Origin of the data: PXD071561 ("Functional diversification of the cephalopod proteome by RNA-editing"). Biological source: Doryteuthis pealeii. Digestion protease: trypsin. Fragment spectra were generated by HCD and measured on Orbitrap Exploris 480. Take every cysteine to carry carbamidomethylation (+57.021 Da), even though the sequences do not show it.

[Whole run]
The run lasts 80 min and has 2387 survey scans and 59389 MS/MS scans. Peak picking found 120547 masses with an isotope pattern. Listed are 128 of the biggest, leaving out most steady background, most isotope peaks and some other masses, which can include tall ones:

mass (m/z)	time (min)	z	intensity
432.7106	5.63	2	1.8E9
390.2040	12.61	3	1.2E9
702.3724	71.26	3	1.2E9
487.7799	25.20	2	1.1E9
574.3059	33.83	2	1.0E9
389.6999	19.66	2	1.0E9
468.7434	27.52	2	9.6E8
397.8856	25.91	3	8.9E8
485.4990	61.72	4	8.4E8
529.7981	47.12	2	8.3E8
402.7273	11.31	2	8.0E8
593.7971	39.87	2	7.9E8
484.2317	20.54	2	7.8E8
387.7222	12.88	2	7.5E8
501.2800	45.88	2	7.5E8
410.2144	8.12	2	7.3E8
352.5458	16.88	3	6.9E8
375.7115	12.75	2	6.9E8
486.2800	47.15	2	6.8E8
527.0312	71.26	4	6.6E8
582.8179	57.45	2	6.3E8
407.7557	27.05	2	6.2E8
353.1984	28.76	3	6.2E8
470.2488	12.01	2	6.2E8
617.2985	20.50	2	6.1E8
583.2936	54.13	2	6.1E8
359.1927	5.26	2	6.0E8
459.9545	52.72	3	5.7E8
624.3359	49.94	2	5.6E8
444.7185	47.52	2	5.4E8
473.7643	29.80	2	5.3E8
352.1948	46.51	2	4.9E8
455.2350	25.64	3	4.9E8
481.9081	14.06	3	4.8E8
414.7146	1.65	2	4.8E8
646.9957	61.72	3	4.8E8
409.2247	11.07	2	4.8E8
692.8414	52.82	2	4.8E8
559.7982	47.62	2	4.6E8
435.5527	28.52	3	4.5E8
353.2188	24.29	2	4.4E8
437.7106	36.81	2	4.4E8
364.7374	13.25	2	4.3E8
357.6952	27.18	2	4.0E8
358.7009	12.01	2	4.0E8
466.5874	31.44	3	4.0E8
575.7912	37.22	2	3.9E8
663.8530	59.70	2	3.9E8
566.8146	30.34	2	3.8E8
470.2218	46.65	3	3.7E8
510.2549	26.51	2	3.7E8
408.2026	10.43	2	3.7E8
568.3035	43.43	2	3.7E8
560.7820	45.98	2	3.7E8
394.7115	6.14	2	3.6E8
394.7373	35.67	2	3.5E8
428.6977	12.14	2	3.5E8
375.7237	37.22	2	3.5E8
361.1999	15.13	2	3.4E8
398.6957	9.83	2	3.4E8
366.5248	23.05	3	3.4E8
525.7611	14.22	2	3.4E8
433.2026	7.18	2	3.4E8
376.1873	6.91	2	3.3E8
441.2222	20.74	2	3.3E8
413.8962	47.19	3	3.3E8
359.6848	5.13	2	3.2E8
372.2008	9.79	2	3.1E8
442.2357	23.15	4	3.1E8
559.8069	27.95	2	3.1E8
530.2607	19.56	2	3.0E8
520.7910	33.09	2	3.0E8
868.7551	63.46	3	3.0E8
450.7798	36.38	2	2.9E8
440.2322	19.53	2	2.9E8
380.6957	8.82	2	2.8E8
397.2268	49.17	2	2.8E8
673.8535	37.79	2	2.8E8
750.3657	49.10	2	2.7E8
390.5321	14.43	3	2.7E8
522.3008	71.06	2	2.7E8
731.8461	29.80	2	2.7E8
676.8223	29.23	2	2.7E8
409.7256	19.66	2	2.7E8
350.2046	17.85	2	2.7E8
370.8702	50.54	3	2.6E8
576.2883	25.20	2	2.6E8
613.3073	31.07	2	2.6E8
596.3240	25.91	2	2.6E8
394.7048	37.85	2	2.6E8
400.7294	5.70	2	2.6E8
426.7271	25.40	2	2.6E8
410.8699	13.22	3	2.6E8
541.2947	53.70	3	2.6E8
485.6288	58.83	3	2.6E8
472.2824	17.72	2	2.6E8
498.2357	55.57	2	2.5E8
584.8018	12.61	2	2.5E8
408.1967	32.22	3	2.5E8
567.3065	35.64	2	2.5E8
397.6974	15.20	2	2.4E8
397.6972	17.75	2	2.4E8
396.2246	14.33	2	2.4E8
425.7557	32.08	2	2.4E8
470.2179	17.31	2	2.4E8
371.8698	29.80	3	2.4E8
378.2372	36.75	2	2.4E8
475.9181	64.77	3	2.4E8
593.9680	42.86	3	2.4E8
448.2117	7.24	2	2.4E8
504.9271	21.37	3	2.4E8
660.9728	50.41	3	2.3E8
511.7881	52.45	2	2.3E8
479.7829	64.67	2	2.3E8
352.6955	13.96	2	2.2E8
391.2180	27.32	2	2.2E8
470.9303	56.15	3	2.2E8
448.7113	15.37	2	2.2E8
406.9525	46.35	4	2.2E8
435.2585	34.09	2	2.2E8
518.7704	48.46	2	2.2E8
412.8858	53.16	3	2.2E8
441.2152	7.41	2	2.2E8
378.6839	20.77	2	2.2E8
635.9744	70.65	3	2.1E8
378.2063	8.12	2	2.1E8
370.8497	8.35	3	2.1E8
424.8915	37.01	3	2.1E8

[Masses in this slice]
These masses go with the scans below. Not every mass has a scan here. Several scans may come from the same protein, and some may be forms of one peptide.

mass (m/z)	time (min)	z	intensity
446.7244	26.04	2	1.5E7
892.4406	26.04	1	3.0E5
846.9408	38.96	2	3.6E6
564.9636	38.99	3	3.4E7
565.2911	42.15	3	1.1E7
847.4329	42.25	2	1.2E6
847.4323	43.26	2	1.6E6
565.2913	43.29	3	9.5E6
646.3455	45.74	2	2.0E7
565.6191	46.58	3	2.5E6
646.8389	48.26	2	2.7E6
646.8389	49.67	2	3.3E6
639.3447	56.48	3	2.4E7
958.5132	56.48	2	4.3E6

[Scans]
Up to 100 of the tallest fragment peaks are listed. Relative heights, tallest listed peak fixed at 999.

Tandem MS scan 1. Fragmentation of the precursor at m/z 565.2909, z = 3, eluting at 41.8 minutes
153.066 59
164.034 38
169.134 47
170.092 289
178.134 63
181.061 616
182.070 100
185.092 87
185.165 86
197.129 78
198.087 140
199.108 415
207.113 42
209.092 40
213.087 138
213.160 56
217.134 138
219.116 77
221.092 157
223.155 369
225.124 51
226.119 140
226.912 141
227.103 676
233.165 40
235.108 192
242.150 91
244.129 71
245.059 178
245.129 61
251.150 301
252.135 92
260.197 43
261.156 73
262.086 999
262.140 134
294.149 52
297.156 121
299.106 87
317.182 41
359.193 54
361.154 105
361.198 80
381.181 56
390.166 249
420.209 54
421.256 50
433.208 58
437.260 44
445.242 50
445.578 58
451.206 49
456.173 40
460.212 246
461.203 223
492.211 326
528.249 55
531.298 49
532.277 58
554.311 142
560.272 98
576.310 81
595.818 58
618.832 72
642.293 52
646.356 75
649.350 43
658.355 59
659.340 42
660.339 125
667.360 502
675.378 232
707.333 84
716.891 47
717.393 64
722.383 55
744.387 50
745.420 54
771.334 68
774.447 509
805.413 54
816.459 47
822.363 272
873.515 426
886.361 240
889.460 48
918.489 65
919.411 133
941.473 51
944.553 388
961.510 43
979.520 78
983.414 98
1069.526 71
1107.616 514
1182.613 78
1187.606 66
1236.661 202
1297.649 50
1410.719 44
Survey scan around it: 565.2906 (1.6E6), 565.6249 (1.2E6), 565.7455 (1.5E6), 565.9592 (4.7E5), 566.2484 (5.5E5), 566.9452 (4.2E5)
Candidate: NM[+15.9949]VPQ[+0.9840]YAVVVRSGEK 99%
Source protein: Sodium/potassium-transporting ATPase subunit alpha (A4LAB2, Doryteuthis pealeii)
Fragment matches: 420.21 is y4; 576.31 is y5; 675.38 is y6; 774.45 is y7; 873.52 is y8; 437.26 is y8(2+); 944.55 is y9; 1107.62 is y10; 554.31 is y10(2+); 1236.66 is y11; 618.83 is y11(2+); 667.36 is y12(2+); 445.24 is y12(3+); 716.89 is y13(2+); 262.09 is b2; 361.15 is b3; 658.36 is y6-17; 198.09 is b2-64; 245.06 is b2-17; 297.16 is b3-64; 390.17 is int PQ[+0.9840]Y; 461.20 is int PQ[+0.9840]YA; 560.27 is int PQ[+0.9840]YAV; 659.34 is int PQ[+0.9840]YAVV; 445.58 is y12(3+) iso1; 717.39 is y13(2+) iso1

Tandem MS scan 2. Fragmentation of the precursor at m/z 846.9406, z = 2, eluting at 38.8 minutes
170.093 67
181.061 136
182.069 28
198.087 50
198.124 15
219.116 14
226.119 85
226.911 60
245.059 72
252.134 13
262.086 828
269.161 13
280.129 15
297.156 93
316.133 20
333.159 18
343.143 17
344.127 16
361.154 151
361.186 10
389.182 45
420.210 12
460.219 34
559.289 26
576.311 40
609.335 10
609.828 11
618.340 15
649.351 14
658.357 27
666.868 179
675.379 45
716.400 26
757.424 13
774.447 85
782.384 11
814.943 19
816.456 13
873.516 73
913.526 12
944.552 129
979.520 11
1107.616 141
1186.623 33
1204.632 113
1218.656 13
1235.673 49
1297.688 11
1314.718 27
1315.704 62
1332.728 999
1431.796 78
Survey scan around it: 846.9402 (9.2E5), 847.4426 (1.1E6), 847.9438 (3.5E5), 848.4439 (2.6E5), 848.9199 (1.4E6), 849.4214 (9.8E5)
Relative to scan 1, this peptide measures about 0.98 Da lighter. Shared peaks include that scan's b3, y4, y5, y6, y7, y8, y9 and y10. Moved by the same mass, divided by the ion's charge: scan 1's y11 to 1235.67, y11(2+) to 618.34, y12(2+) to 666.87, y13(2+) to 716.40.
Candidate: NM[+15.9949]VPQYAVVVRSGEK 99%
Source protein: Sodium/potassium-transporting ATPase subunit alpha (A4LAB2, Doryteuthis pealeii)
Fragment matches: 420.21 is y4; 576.31 is y5; 675.38 is y6; 774.45 is y7; 873.52 is y8; 944.55 is y9; 1107.62 is y10; 1235.67 is y11; 618.34 is y11(2+); 1332.73 is y12; 666.87 is y12(2+); 1431.80 is y13; 716.40 is y13(2+); 262.09 is b2; 361.15 is b3; 559.29 is y5-17; 658.36 is y6-17; 757.42 is y7-17; 1218.66 is y11-17; 609.34 is y11-18(2+); 609.83 is y11-17(2+); 1314.72 is y12-18; 1315.70 is y12-17; 198.09 is b2-64; 245.06 is b2-17; 297.16 is b3-64; 343.14 is b3-18; 344.13 is b3-17; 333.16 is a3; 814.94 is p-64(2+); 198.12 is int PQ-28; 226.12 is int PQ; 389.18 is int PQY; 460.22 is int PQYA

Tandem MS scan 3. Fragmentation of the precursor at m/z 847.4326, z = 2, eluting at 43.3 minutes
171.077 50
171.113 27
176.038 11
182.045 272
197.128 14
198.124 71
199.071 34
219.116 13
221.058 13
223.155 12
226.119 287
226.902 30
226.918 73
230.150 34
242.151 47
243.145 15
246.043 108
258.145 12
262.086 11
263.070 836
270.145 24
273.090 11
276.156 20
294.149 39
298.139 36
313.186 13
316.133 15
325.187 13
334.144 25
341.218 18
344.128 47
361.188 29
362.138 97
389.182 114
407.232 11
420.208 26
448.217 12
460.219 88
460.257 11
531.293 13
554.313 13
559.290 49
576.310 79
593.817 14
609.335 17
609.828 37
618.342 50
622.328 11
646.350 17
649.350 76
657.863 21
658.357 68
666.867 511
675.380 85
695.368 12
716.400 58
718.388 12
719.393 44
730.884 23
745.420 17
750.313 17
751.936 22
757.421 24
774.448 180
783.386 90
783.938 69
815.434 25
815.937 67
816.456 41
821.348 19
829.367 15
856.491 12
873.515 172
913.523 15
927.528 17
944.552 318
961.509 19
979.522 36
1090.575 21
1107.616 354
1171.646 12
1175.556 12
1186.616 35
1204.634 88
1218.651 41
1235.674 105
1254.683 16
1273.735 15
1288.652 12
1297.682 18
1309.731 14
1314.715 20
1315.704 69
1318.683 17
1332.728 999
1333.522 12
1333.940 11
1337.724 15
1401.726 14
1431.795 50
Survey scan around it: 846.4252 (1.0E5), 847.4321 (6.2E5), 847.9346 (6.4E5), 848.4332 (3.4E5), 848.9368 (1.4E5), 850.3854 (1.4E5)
The same neutral mass as scan 1, at another charge, but 2 min later. A modification may sit on another residue here, which would move the fragments between the two sites. Recurring here: scan 1's y4, y5, y6, y7, y8, y9, y10 and y10(2+).
Candidate: N[+0.9840]M[+15.9949]VPQYAVVVRSGEK 99%
Source protein: Sodium/potassium-transporting ATPase subunit alpha (A4LAB2, Doryteuthis pealeii)
Fragment matches: 276.16 is y2; 420.21 is y4; 576.31 is y5; 675.38 is y6; 774.45 is y7; 873.52 is y8; 944.55 is y9; 1107.62 is y10; 554.31 is y10(2+); 1235.67 is y11; 618.34 is y11(2+); 1332.73 is y12; 666.87 is y12(2+); 1431.80 is y13; 716.40 is y13(2+); 263.07 is b2; 362.14 is b3; 750.31 is b6; 821.35 is b7; 258.15 is y2-18; 658.36 is y6-17; 757.42 is y7-17; 856.49 is y8-17; 927.53 is y9-17; 1218.65 is y11-17; 609.34 is y11-18(2+); 609.83 is y11-17(2+); 1314.72 is y12-18; 1315.70 is y12-17; 657.86 is y12-18(2+); 199.07 is b2-64; 246.04 is b2-17; 298.14 is b3-64; 344.13 is b3-18; 1297.68 is b12-64; 334.14 is a3; 815.43 is p-64(2+); 171.11 is int AV; 197.13 is int VP; 198.12 is int PQ-28; 226.12 is int PQ; 325.19 is int VPQ; 389.18 is int PQY; 460.22 is int PQYA; 559.29 is int PQYAV

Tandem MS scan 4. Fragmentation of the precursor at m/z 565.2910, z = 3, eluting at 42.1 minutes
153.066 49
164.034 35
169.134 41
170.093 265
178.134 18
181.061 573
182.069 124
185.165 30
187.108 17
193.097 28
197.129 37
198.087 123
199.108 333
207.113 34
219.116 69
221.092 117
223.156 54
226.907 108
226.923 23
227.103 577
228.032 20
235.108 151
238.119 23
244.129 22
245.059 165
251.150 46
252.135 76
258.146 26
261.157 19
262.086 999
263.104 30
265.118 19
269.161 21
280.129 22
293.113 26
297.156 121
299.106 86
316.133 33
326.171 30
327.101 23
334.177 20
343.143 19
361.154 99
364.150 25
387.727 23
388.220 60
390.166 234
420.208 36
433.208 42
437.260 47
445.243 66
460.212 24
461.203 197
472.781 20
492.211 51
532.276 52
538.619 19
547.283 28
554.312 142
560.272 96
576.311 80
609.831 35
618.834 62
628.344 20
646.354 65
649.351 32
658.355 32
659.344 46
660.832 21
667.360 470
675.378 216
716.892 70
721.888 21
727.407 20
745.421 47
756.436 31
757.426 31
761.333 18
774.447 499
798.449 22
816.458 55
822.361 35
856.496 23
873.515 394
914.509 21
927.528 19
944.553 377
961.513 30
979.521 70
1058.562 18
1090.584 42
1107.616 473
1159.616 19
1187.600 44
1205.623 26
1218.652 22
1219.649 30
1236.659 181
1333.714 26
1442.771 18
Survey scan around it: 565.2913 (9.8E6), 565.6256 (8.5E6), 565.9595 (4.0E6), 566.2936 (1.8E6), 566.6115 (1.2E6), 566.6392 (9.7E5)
The same precursor as scan 1 and at about the same time. Shared peaks include scan 1's y9, y10, y10(2+), y11, y11(2+), y12(2+), y12(3+) and y13(2+).
Candidate: NM[+15.9949]VPQ[+0.9840]YAVVVRSGEK 99%
Source protein: Sodium/potassium-transporting ATPase subunit alpha (A4LAB2, Doryteuthis pealeii)
Fragment matches: 420.21 is y4; 576.31 is y5; 675.38 is y6; 774.45 is y7; 387.73 is y7(2+); 873.52 is y8; 437.26 is y8(2+); 944.55 is y9; 472.78 is y9(2+); 1107.62 is y10; 554.31 is y10(2+); 1236.66 is y11; 618.83 is y11(2+); 1333.71 is y12; 667.36 is y12(2+); 445.24 is y12(3+); 716.89 is y13(2+); 262.09 is b2; 361.15 is b3; 258.15 is y2-18; 658.36 is y6-17; 756.44 is y7-18; 757.43 is y7-17; 856.50 is y8-17; 927.53 is y9-17; 1090.58 is y10-17; 1218.65 is y11-18; 609.83 is y11-18(2+); 198.09 is b2-64; 245.06 is b2-17; 297.16 is b3-64; 343.14 is b3-18; 169.13 is int VP-28; 197.13 is int VP; 199.11 is int PQ[+0.9840]-28; 207.11 is int YA-28; 227.10 is int PQ[+0.9840]; 235.11 is int YA; 265.12 is int Q[+0.9840]Y-28; 293.11 is int Q[+0.9840]Y; 326.17 is int VPQ[+0.9840]; 334.18 is int YAV; 364.15 is int Q[+0.9840]YA; 390.17 is int PQ[+0.9840]Y; 461.20 is int PQ[+0.9840]YA; 560.27 is int PQ[+0.9840]YAV; 659.34 is int PQ[+0.9840]YAVV; 1219.65 is y11-18 iso1

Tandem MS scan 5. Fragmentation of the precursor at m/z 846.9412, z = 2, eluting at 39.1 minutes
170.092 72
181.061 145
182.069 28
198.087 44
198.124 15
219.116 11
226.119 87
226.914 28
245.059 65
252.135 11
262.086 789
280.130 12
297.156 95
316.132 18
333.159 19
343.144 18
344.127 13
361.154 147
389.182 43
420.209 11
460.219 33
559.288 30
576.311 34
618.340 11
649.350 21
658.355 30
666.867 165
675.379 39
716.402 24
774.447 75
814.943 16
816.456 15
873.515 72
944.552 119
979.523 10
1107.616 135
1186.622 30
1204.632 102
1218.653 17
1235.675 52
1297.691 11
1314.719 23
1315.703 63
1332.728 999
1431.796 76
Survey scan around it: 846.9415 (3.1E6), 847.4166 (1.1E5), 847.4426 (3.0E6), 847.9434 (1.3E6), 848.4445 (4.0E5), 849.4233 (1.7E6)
Same precursor as scan 2 and at about the same time. Shared peaks include scan 2's y9, y10, y11, y11(2+), y12, y12(2+), y13 and y13(2+).
Candidate: NM[+15.9949]VPQYAVVVRSGEK 99%
Source protein: Sodium/potassium-transporting ATPase subunit alpha (A4LAB2, Doryteuthis pealeii)
Fragment matches: 420.21 is y4; 576.31 is y5; 675.38 is y6; 774.45 is y7; 873.52 is y8; 944.55 is y9; 1107.62 is y10; 1235.68 is y11; 618.34 is y11(2+); 1332.73 is y12; 666.87 is y12(2+); 1431.80 is y13; 716.40 is y13(2+); 262.09 is b2; 361.15 is b3; 559.29 is y5-17; 658.36 is y6-17; 1218.65 is y11-17; 1314.72 is y12-18; 1315.70 is y12-17; 198.09 is b2-64; 245.06 is b2-17; 297.16 is b3-64; 343.14 is b3-18; 344.13 is b3-17; 333.16 is a3; 814.94 is p-64(2+); 198.12 is int PQ-28; 226.12 is int PQ; 389.18 is int PQY; 460.22 is int PQYA

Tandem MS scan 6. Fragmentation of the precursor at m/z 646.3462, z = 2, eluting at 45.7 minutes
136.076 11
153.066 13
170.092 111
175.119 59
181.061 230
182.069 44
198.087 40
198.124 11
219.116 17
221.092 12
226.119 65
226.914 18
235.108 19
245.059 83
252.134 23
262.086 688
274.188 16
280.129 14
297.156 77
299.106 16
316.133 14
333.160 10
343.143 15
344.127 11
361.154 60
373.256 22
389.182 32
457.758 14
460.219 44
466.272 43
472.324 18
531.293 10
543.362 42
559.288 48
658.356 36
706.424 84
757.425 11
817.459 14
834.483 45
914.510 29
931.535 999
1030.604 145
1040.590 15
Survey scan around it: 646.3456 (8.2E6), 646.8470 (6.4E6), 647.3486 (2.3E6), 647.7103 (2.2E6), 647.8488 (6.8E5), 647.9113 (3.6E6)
Compared with scan 2, this peptide measures about 401.19 Da lighter. Recurring here: that scan's b2 and b3. Shifted by that mass: that scan's y5 to 175.12 (y1 here), y6 to 274.19 (y2 here), y7 to 373.26 (y3 here), y8 to 472.32 (y4 here), y9 to 543.36 (y5 here).
Candidate: NM[+15.9949]VPQYAVVVR 99%
Source protein: Sodium/potassium-transporting ATPase subunit alpha (A4LAB2, Doryteuthis pealeii)
Fragment matches: 175.12 is y1; 274.19 is y2; 373.26 is y3; 472.32 is y4; 543.36 is y5; 706.42 is y6; 834.48 is y7; 931.54 is y8; 466.27 is y8(2+); 1030.60 is y9; 262.09 is b2; 361.15 is b3; 817.46 is y7-17; 914.51 is y8-17; 457.76 is y8-17(2+); 198.09 is b2-64; 245.06 is b2-17; 297.16 is b3-64; 343.14 is b3-18; 344.13 is b3-17; 333.16 is a3; 198.12 is int PQ-28; 226.12 is int PQ; 235.11 is int YA; 389.18 is int PQY; 460.22 is int PQYA; 559.29 is int PQYAV; 658.36 is int PQYAVV; 136.08 is Y immonium

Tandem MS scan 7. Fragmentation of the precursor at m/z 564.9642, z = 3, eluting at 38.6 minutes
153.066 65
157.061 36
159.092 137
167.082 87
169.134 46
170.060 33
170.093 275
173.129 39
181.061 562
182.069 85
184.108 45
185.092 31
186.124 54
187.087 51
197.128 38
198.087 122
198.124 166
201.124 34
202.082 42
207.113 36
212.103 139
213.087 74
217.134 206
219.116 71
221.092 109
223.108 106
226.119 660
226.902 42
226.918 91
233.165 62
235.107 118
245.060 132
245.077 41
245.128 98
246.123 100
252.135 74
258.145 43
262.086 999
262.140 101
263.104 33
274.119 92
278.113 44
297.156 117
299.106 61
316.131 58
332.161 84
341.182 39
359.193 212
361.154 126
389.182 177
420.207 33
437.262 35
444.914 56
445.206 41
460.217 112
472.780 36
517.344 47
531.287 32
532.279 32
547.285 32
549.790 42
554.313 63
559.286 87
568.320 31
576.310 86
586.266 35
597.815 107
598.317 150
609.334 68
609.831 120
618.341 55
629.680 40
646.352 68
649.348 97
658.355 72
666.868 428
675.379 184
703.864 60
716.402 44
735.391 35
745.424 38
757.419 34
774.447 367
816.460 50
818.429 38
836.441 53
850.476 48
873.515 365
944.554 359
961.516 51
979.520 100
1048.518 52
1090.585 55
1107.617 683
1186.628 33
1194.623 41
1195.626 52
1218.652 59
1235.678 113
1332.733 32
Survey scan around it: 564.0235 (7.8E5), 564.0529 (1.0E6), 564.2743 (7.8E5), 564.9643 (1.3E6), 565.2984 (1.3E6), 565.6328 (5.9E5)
The same neutral mass as scan 5, at another charge and at about the same time. Shared peaks include that scan's y8, y9, y10, y11, y11(2+), y12, y12(2+) and y13(2+).
Candidate: NM[+15.9949]VPQYAVVVRSGEK 99%
Source protein: Sodium/potassium-transporting ATPase subunit alpha (A4LAB2, Doryteuthis pealeii)
Fragment matches: 420.21 is y4; 576.31 is y5; 675.38 is y6; 774.45 is y7; 873.52 is y8; 437.26 is y8(2+); 944.55 is y9; 472.78 is y9(2+); 1107.62 is y10; 554.31 is y10(2+); 1235.68 is y11; 618.34 is y11(2+); 1332.73 is y12; 666.87 is y12(2+); 444.91 is y12(3+); 716.40 is y13(2+); 262.09 is b2; 361.15 is b3; 586.27 is b5; 258.15 is y2-18; 658.36 is y6-17; 757.42 is y7-17; 1090.59 is y10-17; 1218.65 is y11-17; 609.33 is y11-18(2+); 609.83 is y11-17(2+); 198.09 is b2-64; 245.06 is b2-17; 297.16 is b3-64; 559.29 is p-17(3+); 169.13 is int VP-28; 197.13 is int VP; 198.12 is int PQ-28; 207.11 is int YA-28; 226.12 is int PQ; 235.11 is int YA; 389.18 is int PQY; 460.22 is int PQYA

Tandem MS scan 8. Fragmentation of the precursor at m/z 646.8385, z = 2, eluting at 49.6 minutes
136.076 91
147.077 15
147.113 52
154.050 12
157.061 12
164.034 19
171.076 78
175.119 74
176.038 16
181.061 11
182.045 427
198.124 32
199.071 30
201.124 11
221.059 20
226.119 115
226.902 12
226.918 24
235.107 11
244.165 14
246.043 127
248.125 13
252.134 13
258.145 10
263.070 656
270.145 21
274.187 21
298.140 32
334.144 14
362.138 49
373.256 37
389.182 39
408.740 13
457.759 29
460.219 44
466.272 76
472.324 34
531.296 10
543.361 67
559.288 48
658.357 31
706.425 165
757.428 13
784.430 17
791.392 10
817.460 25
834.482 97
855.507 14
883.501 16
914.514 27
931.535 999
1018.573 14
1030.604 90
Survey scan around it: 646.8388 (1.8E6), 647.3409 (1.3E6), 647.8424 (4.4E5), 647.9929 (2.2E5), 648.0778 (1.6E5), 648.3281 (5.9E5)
Against scan 6, the neutral mass is about 0.98 Da heavier. Shared peaks include that scan's y3, y4, y5, y6, y7, y8, y8(2+) and y9. Shifted by that mass: scan 6's b2 to 263.07, b3 to 362.14.
Candidate: N[+0.9840]M[+15.9949]VPQYAVVVR 99%
Source protein: Sodium/potassium-transporting ATPase subunit alpha (A4LAB2, Doryteuthis pealeii)
Fragment matches: 175.12 is y1; 274.19 is y2; 373.26 is y3; 472.32 is y4; 543.36 is y5; 706.43 is y6; 834.48 is y7; 931.54 is y8; 466.27 is y8(2+); 1030.60 is y9; 263.07 is b2; 362.14 is b3; 817.46 is y7-17; 914.51 is y8-17; 457.76 is y8-17(2+); 199.07 is b2-64; 246.04 is b2-17; 298.14 is b3-64; 334.14 is a3; 198.12 is int PQ-28; 226.12 is int PQ; 235.11 is int YA; 389.18 is int PQY; 460.22 is int PQYA; 559.29 is int PQYAV; 658.36 is int PQYAVV; 136.08 is Y immonium

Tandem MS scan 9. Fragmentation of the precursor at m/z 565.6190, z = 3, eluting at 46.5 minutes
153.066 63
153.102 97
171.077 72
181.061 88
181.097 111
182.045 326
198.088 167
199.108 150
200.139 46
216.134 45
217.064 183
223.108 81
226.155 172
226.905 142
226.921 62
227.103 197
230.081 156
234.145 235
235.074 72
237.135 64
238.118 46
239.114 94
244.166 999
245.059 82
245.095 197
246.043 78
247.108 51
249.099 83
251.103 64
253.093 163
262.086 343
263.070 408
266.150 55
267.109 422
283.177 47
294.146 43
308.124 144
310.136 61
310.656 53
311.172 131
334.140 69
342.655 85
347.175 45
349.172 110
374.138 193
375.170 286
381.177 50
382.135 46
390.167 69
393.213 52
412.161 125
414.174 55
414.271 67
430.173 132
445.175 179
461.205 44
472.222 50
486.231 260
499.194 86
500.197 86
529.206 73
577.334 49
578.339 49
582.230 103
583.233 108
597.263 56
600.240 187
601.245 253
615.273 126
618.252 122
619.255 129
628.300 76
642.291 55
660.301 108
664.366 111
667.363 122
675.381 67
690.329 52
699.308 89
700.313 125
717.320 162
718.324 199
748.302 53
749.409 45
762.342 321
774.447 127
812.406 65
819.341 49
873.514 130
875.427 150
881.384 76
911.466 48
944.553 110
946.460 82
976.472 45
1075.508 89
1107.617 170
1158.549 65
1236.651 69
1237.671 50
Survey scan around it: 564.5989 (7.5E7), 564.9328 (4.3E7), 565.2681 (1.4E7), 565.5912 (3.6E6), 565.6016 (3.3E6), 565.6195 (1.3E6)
Against scan 4, the neutral mass is about 0.98 Da heavier. Recurring here: scan 4's y6, y7, y8, y9, y10, y11 and y12(2+). Moved by the same mass: scan 4's b2 to 263.07.
Candidate: N[+0.9840]M[+15.9949]VPQ[+0.9840]YAVVVRSGEK 90%
Source protein: Sodium/potassium-transporting ATPase subunit alpha (A4LAB2, Doryteuthis pealeii)
Fragment matches: 675.38 is y6; 774.45 is y7; 873.51 is y8; 944.55 is y9; 1107.62 is y10; 1236.65 is y11; 667.36 is y12(2+); 263.07 is b2; 245.06 is b2-18; 246.04 is b2-17; 235.07 is a2; 334.14 is a3

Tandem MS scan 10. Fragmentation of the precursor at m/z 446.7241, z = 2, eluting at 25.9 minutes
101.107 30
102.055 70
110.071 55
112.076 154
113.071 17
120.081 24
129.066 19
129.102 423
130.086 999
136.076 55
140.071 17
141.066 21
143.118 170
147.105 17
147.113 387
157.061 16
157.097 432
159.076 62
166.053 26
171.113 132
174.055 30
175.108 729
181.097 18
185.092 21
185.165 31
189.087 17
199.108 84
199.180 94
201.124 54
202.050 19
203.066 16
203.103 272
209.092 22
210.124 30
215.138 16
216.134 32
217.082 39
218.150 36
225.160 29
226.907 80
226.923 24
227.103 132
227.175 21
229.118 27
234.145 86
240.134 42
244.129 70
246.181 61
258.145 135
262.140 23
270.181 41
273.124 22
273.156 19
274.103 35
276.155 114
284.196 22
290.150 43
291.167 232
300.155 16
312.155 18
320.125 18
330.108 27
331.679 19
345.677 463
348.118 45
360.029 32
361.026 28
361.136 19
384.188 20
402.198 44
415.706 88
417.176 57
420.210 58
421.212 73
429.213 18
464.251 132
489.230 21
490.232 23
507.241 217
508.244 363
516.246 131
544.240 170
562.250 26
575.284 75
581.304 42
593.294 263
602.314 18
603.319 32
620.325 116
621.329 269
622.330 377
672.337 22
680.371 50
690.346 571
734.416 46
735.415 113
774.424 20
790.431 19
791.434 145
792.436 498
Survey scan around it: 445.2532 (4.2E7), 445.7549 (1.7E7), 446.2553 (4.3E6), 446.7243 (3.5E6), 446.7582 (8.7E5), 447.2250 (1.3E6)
Candidate: TTPEW[+31.9898]VK 90%
Source protein: Sodium/potassium-transporting ATPase subunit alpha (A4LAB2, Doryteuthis pealeii)
Fragment matches: 147.11 is y1; 246.18 is y2; 464.25 is y3; 593.29 is y4; 690.35 is y5; 345.68 is y5(2+); 203.10 is b2; 300.16 is b3; 129.10 is y1-18; 130.09 is y1-17; 575.28 is y4-18; 672.34 is y5-18; 185.09 is b2-18; 175.11 is a2; 544.24 is int PEW[+31.9898]V; 101.11 is K immonium; 102.06 is E immonium

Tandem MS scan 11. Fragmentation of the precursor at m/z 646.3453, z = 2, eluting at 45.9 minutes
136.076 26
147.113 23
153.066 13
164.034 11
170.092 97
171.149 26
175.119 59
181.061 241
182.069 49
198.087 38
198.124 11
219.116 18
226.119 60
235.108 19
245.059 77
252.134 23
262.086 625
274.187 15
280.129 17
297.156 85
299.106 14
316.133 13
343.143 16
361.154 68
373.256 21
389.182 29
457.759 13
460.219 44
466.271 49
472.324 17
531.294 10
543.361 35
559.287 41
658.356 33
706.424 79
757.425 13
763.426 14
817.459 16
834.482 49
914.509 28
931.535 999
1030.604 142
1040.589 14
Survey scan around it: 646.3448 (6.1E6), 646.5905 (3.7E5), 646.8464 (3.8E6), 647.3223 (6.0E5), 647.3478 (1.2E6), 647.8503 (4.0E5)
The same precursor as scan 6 and at about the same time. Recurring here: scan 6's y3, y4, y5, y6, y7, y8, y8(2+) and y9.
Candidate: NM[+15.9949]VPQYAVVVR 99%
Source protein: Sodium/potassium-transporting ATPase subunit alpha (A4LAB2, Doryteuthis pealeii)
Fragment matches: 175.12 is y1; 274.19 is y2; 373.26 is y3; 472.32 is y4; 543.36 is y5; 706.42 is y6; 834.48 is y7; 931.54 is y8; 466.27 is y8(2+); 1030.60 is y9; 262.09 is b2; 361.15 is b3; 817.46 is y7-17; 914.51 is y8-17; 457.76 is y8-17(2+); 198.09 is b2-64; 245.06 is b2-17; 297.16 is b3-64; 343.14 is b3-18; 198.12 is int PQ-28; 226.12 is int PQ; 235.11 is int YA; 389.18 is int PQY; 460.22 is int PQYA; 559.29 is int PQYAV; 658.36 is int PQYAVV; 136.08 is Y immonium

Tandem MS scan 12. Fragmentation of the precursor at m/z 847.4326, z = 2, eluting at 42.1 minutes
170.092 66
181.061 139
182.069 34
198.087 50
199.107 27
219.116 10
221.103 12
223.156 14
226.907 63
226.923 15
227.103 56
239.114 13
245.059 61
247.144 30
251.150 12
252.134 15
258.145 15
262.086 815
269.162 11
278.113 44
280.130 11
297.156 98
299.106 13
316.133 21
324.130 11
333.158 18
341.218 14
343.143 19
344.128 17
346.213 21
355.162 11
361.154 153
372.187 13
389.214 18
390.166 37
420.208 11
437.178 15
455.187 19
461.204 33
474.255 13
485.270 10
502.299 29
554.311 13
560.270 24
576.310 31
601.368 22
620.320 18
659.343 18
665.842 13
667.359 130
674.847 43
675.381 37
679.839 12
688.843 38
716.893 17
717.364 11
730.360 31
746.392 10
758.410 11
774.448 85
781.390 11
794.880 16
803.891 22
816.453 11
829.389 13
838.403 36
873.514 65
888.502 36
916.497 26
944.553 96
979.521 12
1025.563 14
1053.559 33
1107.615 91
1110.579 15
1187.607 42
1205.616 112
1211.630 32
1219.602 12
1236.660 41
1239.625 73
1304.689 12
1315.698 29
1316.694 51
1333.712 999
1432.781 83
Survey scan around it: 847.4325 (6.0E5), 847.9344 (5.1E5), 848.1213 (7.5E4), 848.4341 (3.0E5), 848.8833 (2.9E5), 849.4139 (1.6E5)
The same precursor as scan 3. A modification may sit on another residue here, which would move the fragments between the two sites. Recurring here: scan 3's y4, y5, y6, y7, y8, y9, y10 and y10(2+).
Candidate: NM[+15.9949]VPQ[+0.9840]YAVVVRSGEK 99%
Source protein: Sodium/potassium-transporting ATPase subunit alpha (A4LAB2, Doryteuthis pealeii)
Fragment matches: 420.21 is y4; 576.31 is y5; 675.38 is y6; 774.45 is y7; 873.51 is y8; 944.55 is y9; 1107.62 is y10; 554.31 is y10(2+); 1236.66 is y11; 1333.71 is y12; 667.36 is y12(2+); 1432.78 is y13; 716.89 is y13(2+); 262.09 is b2; 361.15 is b3; 258.15 is y2-18; 1315.70 is y12-18; 1316.69 is y12-17; 198.09 is b2-64; 245.06 is b2-17; 297.16 is b3-64; 343.14 is b3-18; 344.13 is b3-17; 333.16 is a3; 199.11 is int PQ[+0.9840]-28; 227.10 is int PQ[+0.9840]; 390.17 is int PQ[+0.9840]Y; 461.20 is int PQ[+0.9840]YA; 560.27 is int PQ[+0.9840]YAV; 659.34 is int PQ[+0.9840]YAVV

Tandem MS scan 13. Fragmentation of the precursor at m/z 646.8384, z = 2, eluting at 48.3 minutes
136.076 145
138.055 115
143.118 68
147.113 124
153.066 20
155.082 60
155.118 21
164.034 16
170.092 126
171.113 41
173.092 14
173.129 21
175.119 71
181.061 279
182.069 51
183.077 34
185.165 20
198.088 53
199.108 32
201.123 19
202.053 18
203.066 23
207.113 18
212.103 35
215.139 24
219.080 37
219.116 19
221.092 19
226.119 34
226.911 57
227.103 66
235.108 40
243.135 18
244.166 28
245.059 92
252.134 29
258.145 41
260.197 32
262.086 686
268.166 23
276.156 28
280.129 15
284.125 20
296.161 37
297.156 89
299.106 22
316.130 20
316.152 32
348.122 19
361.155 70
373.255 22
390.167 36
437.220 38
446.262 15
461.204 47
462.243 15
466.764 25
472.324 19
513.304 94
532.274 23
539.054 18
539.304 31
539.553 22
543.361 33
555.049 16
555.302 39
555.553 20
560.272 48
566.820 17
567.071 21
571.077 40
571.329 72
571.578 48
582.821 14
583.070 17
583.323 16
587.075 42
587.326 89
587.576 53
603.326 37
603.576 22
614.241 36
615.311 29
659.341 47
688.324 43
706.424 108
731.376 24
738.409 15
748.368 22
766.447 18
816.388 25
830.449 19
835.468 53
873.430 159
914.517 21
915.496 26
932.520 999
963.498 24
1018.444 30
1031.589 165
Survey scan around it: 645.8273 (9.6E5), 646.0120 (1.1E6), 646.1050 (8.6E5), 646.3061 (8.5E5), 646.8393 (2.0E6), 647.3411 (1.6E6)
The same precursor as scan 8. A modification may sit on another residue here, which would move the fragments between the two sites. Shared peaks include that scan's y1, y3, y4, y5 and y6.
Candidate: NM[+15.9949]VPQ[+0.9840]YAVVVR 99%
Source protein: Sodium/potassium-transporting ATPase subunit alpha (A4LAB2, Doryteuthis pealeii)
Fragment matches: 175.12 is y1; 373.26 is y3; 472.32 is y4; 543.36 is y5; 706.42 is y6; 835.47 is y7; 932.52 is y8; 466.76 is y8(2+); 1031.59 is y9; 262.09 is b2; 361.16 is b3; 915.50 is y8-17; 198.09 is b2-64; 245.06 is b2-17; 297.16 is b3-64; 143.12 is int AV-28; 171.11 is int AV; 199.11 is int PQ[+0.9840]-28; 207.11 is int YA-28; 227.10 is int PQ[+0.9840]; 235.11 is int YA; 390.17 is int PQ[+0.9840]Y; 461.20 is int PQ[+0.9840]YA; 560.27 is int PQ[+0.9840]YAV; 659.34 is int PQ[+0.9840]YAVV; 136.08 is Y immonium

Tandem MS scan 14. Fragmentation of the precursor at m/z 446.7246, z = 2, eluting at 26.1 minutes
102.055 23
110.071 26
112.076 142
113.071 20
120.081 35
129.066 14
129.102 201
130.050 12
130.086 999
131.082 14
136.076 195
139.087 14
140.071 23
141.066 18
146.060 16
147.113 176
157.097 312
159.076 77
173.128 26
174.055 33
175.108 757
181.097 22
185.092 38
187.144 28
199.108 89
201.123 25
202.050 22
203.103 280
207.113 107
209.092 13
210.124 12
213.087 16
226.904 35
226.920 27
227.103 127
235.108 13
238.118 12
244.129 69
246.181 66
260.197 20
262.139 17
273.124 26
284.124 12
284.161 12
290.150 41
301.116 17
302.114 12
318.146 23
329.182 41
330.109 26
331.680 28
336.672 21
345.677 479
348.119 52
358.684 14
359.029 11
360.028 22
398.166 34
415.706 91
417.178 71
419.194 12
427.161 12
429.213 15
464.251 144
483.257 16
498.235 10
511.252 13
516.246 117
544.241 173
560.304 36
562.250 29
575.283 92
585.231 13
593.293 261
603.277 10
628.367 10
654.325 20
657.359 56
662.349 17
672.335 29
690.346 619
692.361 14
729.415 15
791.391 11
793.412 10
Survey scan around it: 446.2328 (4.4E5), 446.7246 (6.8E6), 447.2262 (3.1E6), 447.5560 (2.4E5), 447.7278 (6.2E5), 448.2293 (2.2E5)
Same precursor as scan 10 and at about the same time. Recurring here: that scan's b2, y1, y2, y3, y4, y5 and y5(2+).
Candidate: TTPEW[+31.9898]VK 90%
Source protein: Sodium/potassium-transporting ATPase subunit alpha (A4LAB2, Doryteuthis pealeii)
Fragment matches: 147.11 is y1; 246.18 is y2; 464.25 is y3; 593.29 is y4; 690.35 is y5; 345.68 is y5(2+); 791.39 is y6; 203.10 is b2; 129.10 is y1-18; 130.09 is y1-17; 575.28 is y4-18; 672.34 is y5-18; 336.67 is y5-18(2+); 185.09 is b2-18; 175.11 is a2; 181.10 is int TP-18; 199.11 is int TP; 209.09 is int PE-18; 227.10 is int PE; 290.15 is int W[+31.9898]V-28; 318.15 is int W[+31.9898]V; 330.11 is int EW[+31.9898]-18; 348.12 is int EW[+31.9898]; 544.24 is int PEW[+31.9898]V; 102.06 is E immonium

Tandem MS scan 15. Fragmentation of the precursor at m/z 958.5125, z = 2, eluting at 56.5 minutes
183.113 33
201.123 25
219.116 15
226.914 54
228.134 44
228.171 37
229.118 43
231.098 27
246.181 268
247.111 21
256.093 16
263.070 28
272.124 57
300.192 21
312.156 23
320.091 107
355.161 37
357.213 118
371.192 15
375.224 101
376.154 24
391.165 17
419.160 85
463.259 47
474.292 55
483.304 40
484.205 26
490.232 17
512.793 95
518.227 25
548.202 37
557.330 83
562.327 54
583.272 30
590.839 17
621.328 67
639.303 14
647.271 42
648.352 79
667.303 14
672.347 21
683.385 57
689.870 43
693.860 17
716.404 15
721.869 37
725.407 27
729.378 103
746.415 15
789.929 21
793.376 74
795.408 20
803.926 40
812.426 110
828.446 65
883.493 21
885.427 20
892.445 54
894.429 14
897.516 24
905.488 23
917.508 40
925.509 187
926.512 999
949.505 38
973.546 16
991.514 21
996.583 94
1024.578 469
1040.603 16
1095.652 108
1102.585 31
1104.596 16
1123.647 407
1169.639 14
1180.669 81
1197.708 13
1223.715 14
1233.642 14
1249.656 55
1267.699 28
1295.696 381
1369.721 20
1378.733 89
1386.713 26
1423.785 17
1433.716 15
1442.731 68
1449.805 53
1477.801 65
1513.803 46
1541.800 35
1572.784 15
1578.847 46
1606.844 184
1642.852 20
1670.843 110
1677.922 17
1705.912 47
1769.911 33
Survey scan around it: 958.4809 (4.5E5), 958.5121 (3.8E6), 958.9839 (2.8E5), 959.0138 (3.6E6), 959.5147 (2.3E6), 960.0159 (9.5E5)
Candidate: LNVRAEELVVGDM[+15.9949]VEVK 99%
Source protein: Sodium/potassium-transporting ATPase subunit alpha (A4LAB2, Doryteuthis pealeii)
Fragment matches: 246.18 is y2; 375.22 is y3; 474.29 is y4; 621.33 is y5; 793.38 is y7; 892.45 is y8; 991.51 is y9; 1104.60 is y10; 1233.64 is y11; 1433.72 is y13; 795.41 is y14(2+); 228.13 is b2; 483.30 is b4; 683.39 is b6; 812.43 is b7; 925.51 is b8; 463.26 is b8(2+); 1024.58 is b9; 512.79 is b9(2+); 1123.65 is b10; 562.33 is b10(2+); 1180.67 is b11; 590.84 is b11(2+); 1295.70 is b12; 648.35 is b12(2+); 1442.73 is b13; 721.87 is b13(2+); 1541.80 is b14; 1670.84 is b15; 1769.91 is b16; 228.17 is y2-18; 357.21 is y3-18; 557.33 is y5-64; 729.38 is y7-64; 828.45 is y8-64; 1040.60 is y10-64; 1169.64 is y11-64; 1369.72 is y13-64; 1572.78 is y14-17; 1378.73 is b13-64; 1477.80 is b14-64; 1606.84 is b15-64; 1705.91 is b16-64; 897.52 is a8; 996.58 is a9; 1095.65 is a10; 1267.70 is a12; 1513.80 is a14; 1642.85 is a15; 926.51 is p-64(2+); 949.51 is p-18(2+); 201.12 is int VE-28; 219.12 is int M[+15.9949]V-28; 229.12 is int VE; 247.11 is int M[+15.9949]V; 263.07 is int DM[+15.9949]; 272.12 is int VGD; 320.09 is int GDM[+15.9949]; 371.19 is int VVGD; 376.15 is int M[+15.9949]VE; 419.16 is int VGDM[+15.9949]

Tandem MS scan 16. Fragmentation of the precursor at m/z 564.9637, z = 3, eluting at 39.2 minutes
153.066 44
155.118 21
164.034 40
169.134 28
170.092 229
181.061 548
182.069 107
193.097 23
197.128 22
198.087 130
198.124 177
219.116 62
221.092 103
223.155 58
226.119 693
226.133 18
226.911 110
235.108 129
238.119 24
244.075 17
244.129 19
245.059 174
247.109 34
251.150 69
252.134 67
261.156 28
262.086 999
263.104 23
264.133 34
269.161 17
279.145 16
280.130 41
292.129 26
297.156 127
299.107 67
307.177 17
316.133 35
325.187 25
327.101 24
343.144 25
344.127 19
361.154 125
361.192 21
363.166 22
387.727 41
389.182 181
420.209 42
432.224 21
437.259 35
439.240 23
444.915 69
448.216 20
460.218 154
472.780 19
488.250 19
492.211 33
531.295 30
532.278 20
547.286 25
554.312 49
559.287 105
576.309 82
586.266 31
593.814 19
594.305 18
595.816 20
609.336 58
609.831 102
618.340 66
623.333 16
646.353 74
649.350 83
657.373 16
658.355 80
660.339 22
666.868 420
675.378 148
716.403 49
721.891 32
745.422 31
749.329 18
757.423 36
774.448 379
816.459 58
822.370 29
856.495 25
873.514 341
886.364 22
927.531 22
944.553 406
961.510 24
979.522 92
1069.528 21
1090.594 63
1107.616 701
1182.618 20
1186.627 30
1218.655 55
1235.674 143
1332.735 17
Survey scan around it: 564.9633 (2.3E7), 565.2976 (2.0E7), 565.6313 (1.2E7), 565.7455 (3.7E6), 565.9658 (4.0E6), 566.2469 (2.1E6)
The same neutral mass as scan 5, at another charge and at about the same time. Shared peaks include scan 5's y8, y9, y10, y11, y11(2+), y12, y12(2+) and y13(2+).
Candidate: NM[+15.9949]VPQYAVVVRSGEK 99%
Source protein: Sodium/potassium-transporting ATPase subunit alpha (A4LAB2, Doryteuthis pealeii)
Fragment matches: 420.21 is y4; 576.31 is y5; 675.38 is y6; 774.45 is y7; 387.73 is y7(2+); 873.51 is y8; 437.26 is y8(2+); 944.55 is y9; 472.78 is y9(2+); 1107.62 is y10; 554.31 is y10(2+); 1235.67 is y11; 618.34 is y11(2+); 1332.74 is y12; 666.87 is y12(2+); 444.92 is y12(3+); 716.40 is y13(2+); 262.09 is b2; 361.15 is b3; 586.27 is b5; 749.33 is b6; 657.37 is y6-18; 658.36 is y6-17; 757.42 is y7-17; 856.50 is y8-17; 927.53 is y9-17; 1090.59 is y10-17; 1218.66 is y11-17; 609.34 is y11-18(2+); 609.83 is y11-17(2+); 198.09 is b2-64; 244.08 is b2-18; 245.06 is b2-17; 297.16 is b3-64; 343.14 is b3-18; 344.13 is b3-17; 559.29 is p-17(3+); 169.13 is int VP-28; 197.13 is int VP; 198.12 is int PQ-28; 219.12 is int M[+15.9949]V-28; 226.12 is int PQ; 235.11 is int YA; 247.11 is int M[+15.9949]V; 264.13 is int QY-28; 292.13 is int QY; 325.19 is int VPQ; 363.17 is int QYA; 389.18 is int PQY; 460.22 is int PQYA; 488.25 is int VPQY

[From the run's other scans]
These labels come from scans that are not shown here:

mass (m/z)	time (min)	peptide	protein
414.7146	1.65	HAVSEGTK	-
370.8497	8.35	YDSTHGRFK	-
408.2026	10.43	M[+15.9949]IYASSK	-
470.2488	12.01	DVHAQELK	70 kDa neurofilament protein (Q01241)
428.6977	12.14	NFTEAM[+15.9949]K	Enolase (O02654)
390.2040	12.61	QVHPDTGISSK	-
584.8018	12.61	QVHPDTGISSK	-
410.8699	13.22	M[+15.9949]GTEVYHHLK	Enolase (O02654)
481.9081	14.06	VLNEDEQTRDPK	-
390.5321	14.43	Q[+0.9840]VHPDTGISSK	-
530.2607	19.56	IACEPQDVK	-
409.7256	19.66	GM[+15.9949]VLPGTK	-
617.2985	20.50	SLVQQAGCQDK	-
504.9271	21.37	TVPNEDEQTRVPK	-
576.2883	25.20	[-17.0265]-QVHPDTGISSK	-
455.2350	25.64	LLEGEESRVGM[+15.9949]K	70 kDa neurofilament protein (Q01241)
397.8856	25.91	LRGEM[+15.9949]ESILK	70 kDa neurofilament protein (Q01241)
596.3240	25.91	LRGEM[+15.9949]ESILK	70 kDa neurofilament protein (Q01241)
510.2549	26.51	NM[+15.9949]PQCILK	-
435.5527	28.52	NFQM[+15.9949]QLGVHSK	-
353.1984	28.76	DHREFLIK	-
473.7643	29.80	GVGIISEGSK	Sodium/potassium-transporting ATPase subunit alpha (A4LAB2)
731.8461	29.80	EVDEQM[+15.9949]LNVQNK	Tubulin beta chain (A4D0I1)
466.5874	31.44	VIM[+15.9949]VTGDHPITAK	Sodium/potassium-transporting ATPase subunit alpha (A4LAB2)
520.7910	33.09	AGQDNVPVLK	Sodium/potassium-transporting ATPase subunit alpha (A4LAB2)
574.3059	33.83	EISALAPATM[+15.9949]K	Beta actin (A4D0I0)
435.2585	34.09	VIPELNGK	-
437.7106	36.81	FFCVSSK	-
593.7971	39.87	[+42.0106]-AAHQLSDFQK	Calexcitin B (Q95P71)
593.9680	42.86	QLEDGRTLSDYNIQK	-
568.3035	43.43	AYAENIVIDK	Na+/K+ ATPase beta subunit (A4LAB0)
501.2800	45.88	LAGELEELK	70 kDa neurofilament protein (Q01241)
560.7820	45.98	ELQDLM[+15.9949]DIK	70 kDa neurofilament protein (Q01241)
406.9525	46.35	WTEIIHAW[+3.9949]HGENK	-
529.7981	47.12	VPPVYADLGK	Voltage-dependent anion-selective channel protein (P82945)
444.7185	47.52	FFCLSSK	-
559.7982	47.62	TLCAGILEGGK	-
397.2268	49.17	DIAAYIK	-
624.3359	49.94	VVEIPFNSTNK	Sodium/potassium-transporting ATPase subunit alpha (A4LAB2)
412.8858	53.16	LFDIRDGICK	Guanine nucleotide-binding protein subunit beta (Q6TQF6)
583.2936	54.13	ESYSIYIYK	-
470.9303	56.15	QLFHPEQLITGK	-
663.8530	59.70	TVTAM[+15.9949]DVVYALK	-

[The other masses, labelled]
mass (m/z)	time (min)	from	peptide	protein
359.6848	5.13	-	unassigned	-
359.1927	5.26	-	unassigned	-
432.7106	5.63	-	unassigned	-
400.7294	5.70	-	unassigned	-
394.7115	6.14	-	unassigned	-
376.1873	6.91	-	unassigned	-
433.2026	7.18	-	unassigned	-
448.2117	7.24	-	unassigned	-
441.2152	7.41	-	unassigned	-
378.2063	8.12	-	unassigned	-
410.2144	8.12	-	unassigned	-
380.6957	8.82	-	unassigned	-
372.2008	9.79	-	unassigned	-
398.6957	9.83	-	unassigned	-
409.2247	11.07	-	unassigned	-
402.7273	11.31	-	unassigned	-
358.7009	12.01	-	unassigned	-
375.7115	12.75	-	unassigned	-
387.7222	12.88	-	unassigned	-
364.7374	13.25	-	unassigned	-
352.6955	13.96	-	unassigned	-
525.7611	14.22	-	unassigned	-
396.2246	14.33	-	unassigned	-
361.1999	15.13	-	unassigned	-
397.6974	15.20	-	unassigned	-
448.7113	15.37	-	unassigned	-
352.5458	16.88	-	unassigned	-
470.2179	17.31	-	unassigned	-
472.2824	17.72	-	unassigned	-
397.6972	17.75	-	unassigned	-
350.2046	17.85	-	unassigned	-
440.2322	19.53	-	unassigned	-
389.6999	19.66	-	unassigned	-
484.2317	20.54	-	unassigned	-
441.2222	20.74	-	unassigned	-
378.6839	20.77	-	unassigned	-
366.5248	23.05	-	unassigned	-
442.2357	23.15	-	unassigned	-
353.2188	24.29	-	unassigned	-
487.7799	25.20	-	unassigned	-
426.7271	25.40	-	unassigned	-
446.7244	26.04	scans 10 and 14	TTPEW[+31.9898]VK	Sodium/potassium-transporting ATPase subunit alpha (A4LAB2)
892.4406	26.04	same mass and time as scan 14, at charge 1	TTPEW[+31.9898]VK	Sodium/potassium-transporting ATPase subunit alpha (A4LAB2)
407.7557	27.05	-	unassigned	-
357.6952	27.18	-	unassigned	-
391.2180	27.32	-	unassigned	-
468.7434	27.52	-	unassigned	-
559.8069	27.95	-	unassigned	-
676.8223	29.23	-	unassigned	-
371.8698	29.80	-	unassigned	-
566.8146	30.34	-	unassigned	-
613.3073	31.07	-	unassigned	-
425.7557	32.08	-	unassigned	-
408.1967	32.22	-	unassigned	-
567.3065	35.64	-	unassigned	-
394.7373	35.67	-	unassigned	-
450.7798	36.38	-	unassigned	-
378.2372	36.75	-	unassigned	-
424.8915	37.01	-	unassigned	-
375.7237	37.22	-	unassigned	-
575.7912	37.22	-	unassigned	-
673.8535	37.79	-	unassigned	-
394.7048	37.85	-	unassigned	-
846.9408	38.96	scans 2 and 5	NM[+15.9949]VPQYAVVVRSGEK	Sodium/potassium-transporting ATPase subunit alpha (A4LAB2)
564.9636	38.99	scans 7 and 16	NM[+15.9949]VPQYAVVVRSGEK	Sodium/potassium-transporting ATPase subunit alpha (A4LAB2)
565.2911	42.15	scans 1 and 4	NM[+15.9949]VPQ[+0.9840]YAVVVRSGEK	Sodium/potassium-transporting ATPase subunit alpha (A4LAB2)
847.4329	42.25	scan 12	NM[+15.9949]VPQ[+0.9840]YAVVVRSGEK	Sodium/potassium-transporting ATPase subunit alpha (A4LAB2)
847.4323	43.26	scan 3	N[+0.9840]M[+15.9949]VPQYAVVVRSGEK	Sodium/potassium-transporting ATPase subunit alpha (A4LAB2)
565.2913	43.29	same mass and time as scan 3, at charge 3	N[+0.9840]M[+15.9949]VPQYAVVVRSGEK	Sodium/potassium-transporting ATPase subunit alpha (A4LAB2)
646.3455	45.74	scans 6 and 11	NM[+15.9949]VPQYAVVVR	Sodium/potassium-transporting ATPase subunit alpha (A4LAB2)
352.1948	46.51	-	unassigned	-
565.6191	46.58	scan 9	N[+0.9840]M[+15.9949]VPQ[+0.9840]YAVVVRSGEK	Sodium/potassium-transporting ATPase subunit alpha (A4LAB2)
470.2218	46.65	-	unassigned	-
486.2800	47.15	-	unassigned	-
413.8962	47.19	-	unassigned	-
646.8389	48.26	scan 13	NM[+15.9949]VPQ[+0.9840]YAVVVR	Sodium/potassium-transporting ATPase subunit alpha (A4LAB2)
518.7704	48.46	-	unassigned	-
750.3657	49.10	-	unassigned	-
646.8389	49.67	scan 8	N[+0.9840]M[+15.9949]VPQYAVVVR	Sodium/potassium-transporting ATPase subunit alpha (A4LAB2)
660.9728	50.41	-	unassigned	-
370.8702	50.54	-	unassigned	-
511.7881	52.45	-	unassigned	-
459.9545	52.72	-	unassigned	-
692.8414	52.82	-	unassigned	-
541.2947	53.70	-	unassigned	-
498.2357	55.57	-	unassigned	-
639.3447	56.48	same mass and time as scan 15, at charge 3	LNVRAEELVVGDM[+15.9949]VEVK	Sodium/potassium-transporting ATPase subunit alpha (A4LAB2)
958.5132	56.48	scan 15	LNVRAEELVVGDM[+15.9949]VEVK	Sodium/potassium-transporting ATPase subunit alpha (A4LAB2)
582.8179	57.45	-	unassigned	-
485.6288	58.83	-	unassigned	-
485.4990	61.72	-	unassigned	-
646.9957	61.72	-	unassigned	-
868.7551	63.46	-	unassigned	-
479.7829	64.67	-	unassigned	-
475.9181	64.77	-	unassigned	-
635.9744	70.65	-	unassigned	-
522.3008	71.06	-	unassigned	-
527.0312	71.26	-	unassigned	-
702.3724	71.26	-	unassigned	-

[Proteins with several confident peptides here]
- Scans 1, 2, 3, 4, 5, 6, 7, 8, 9, 10, 11, 12, 13, 14, 15 and 16: 4 peptides of Sodium/potassium-transporting ATPase subunit alpha (A4LAB2, Doryteuthis pealeii). These scans cover residues 90-96 and 168-199 of its 1028 residues.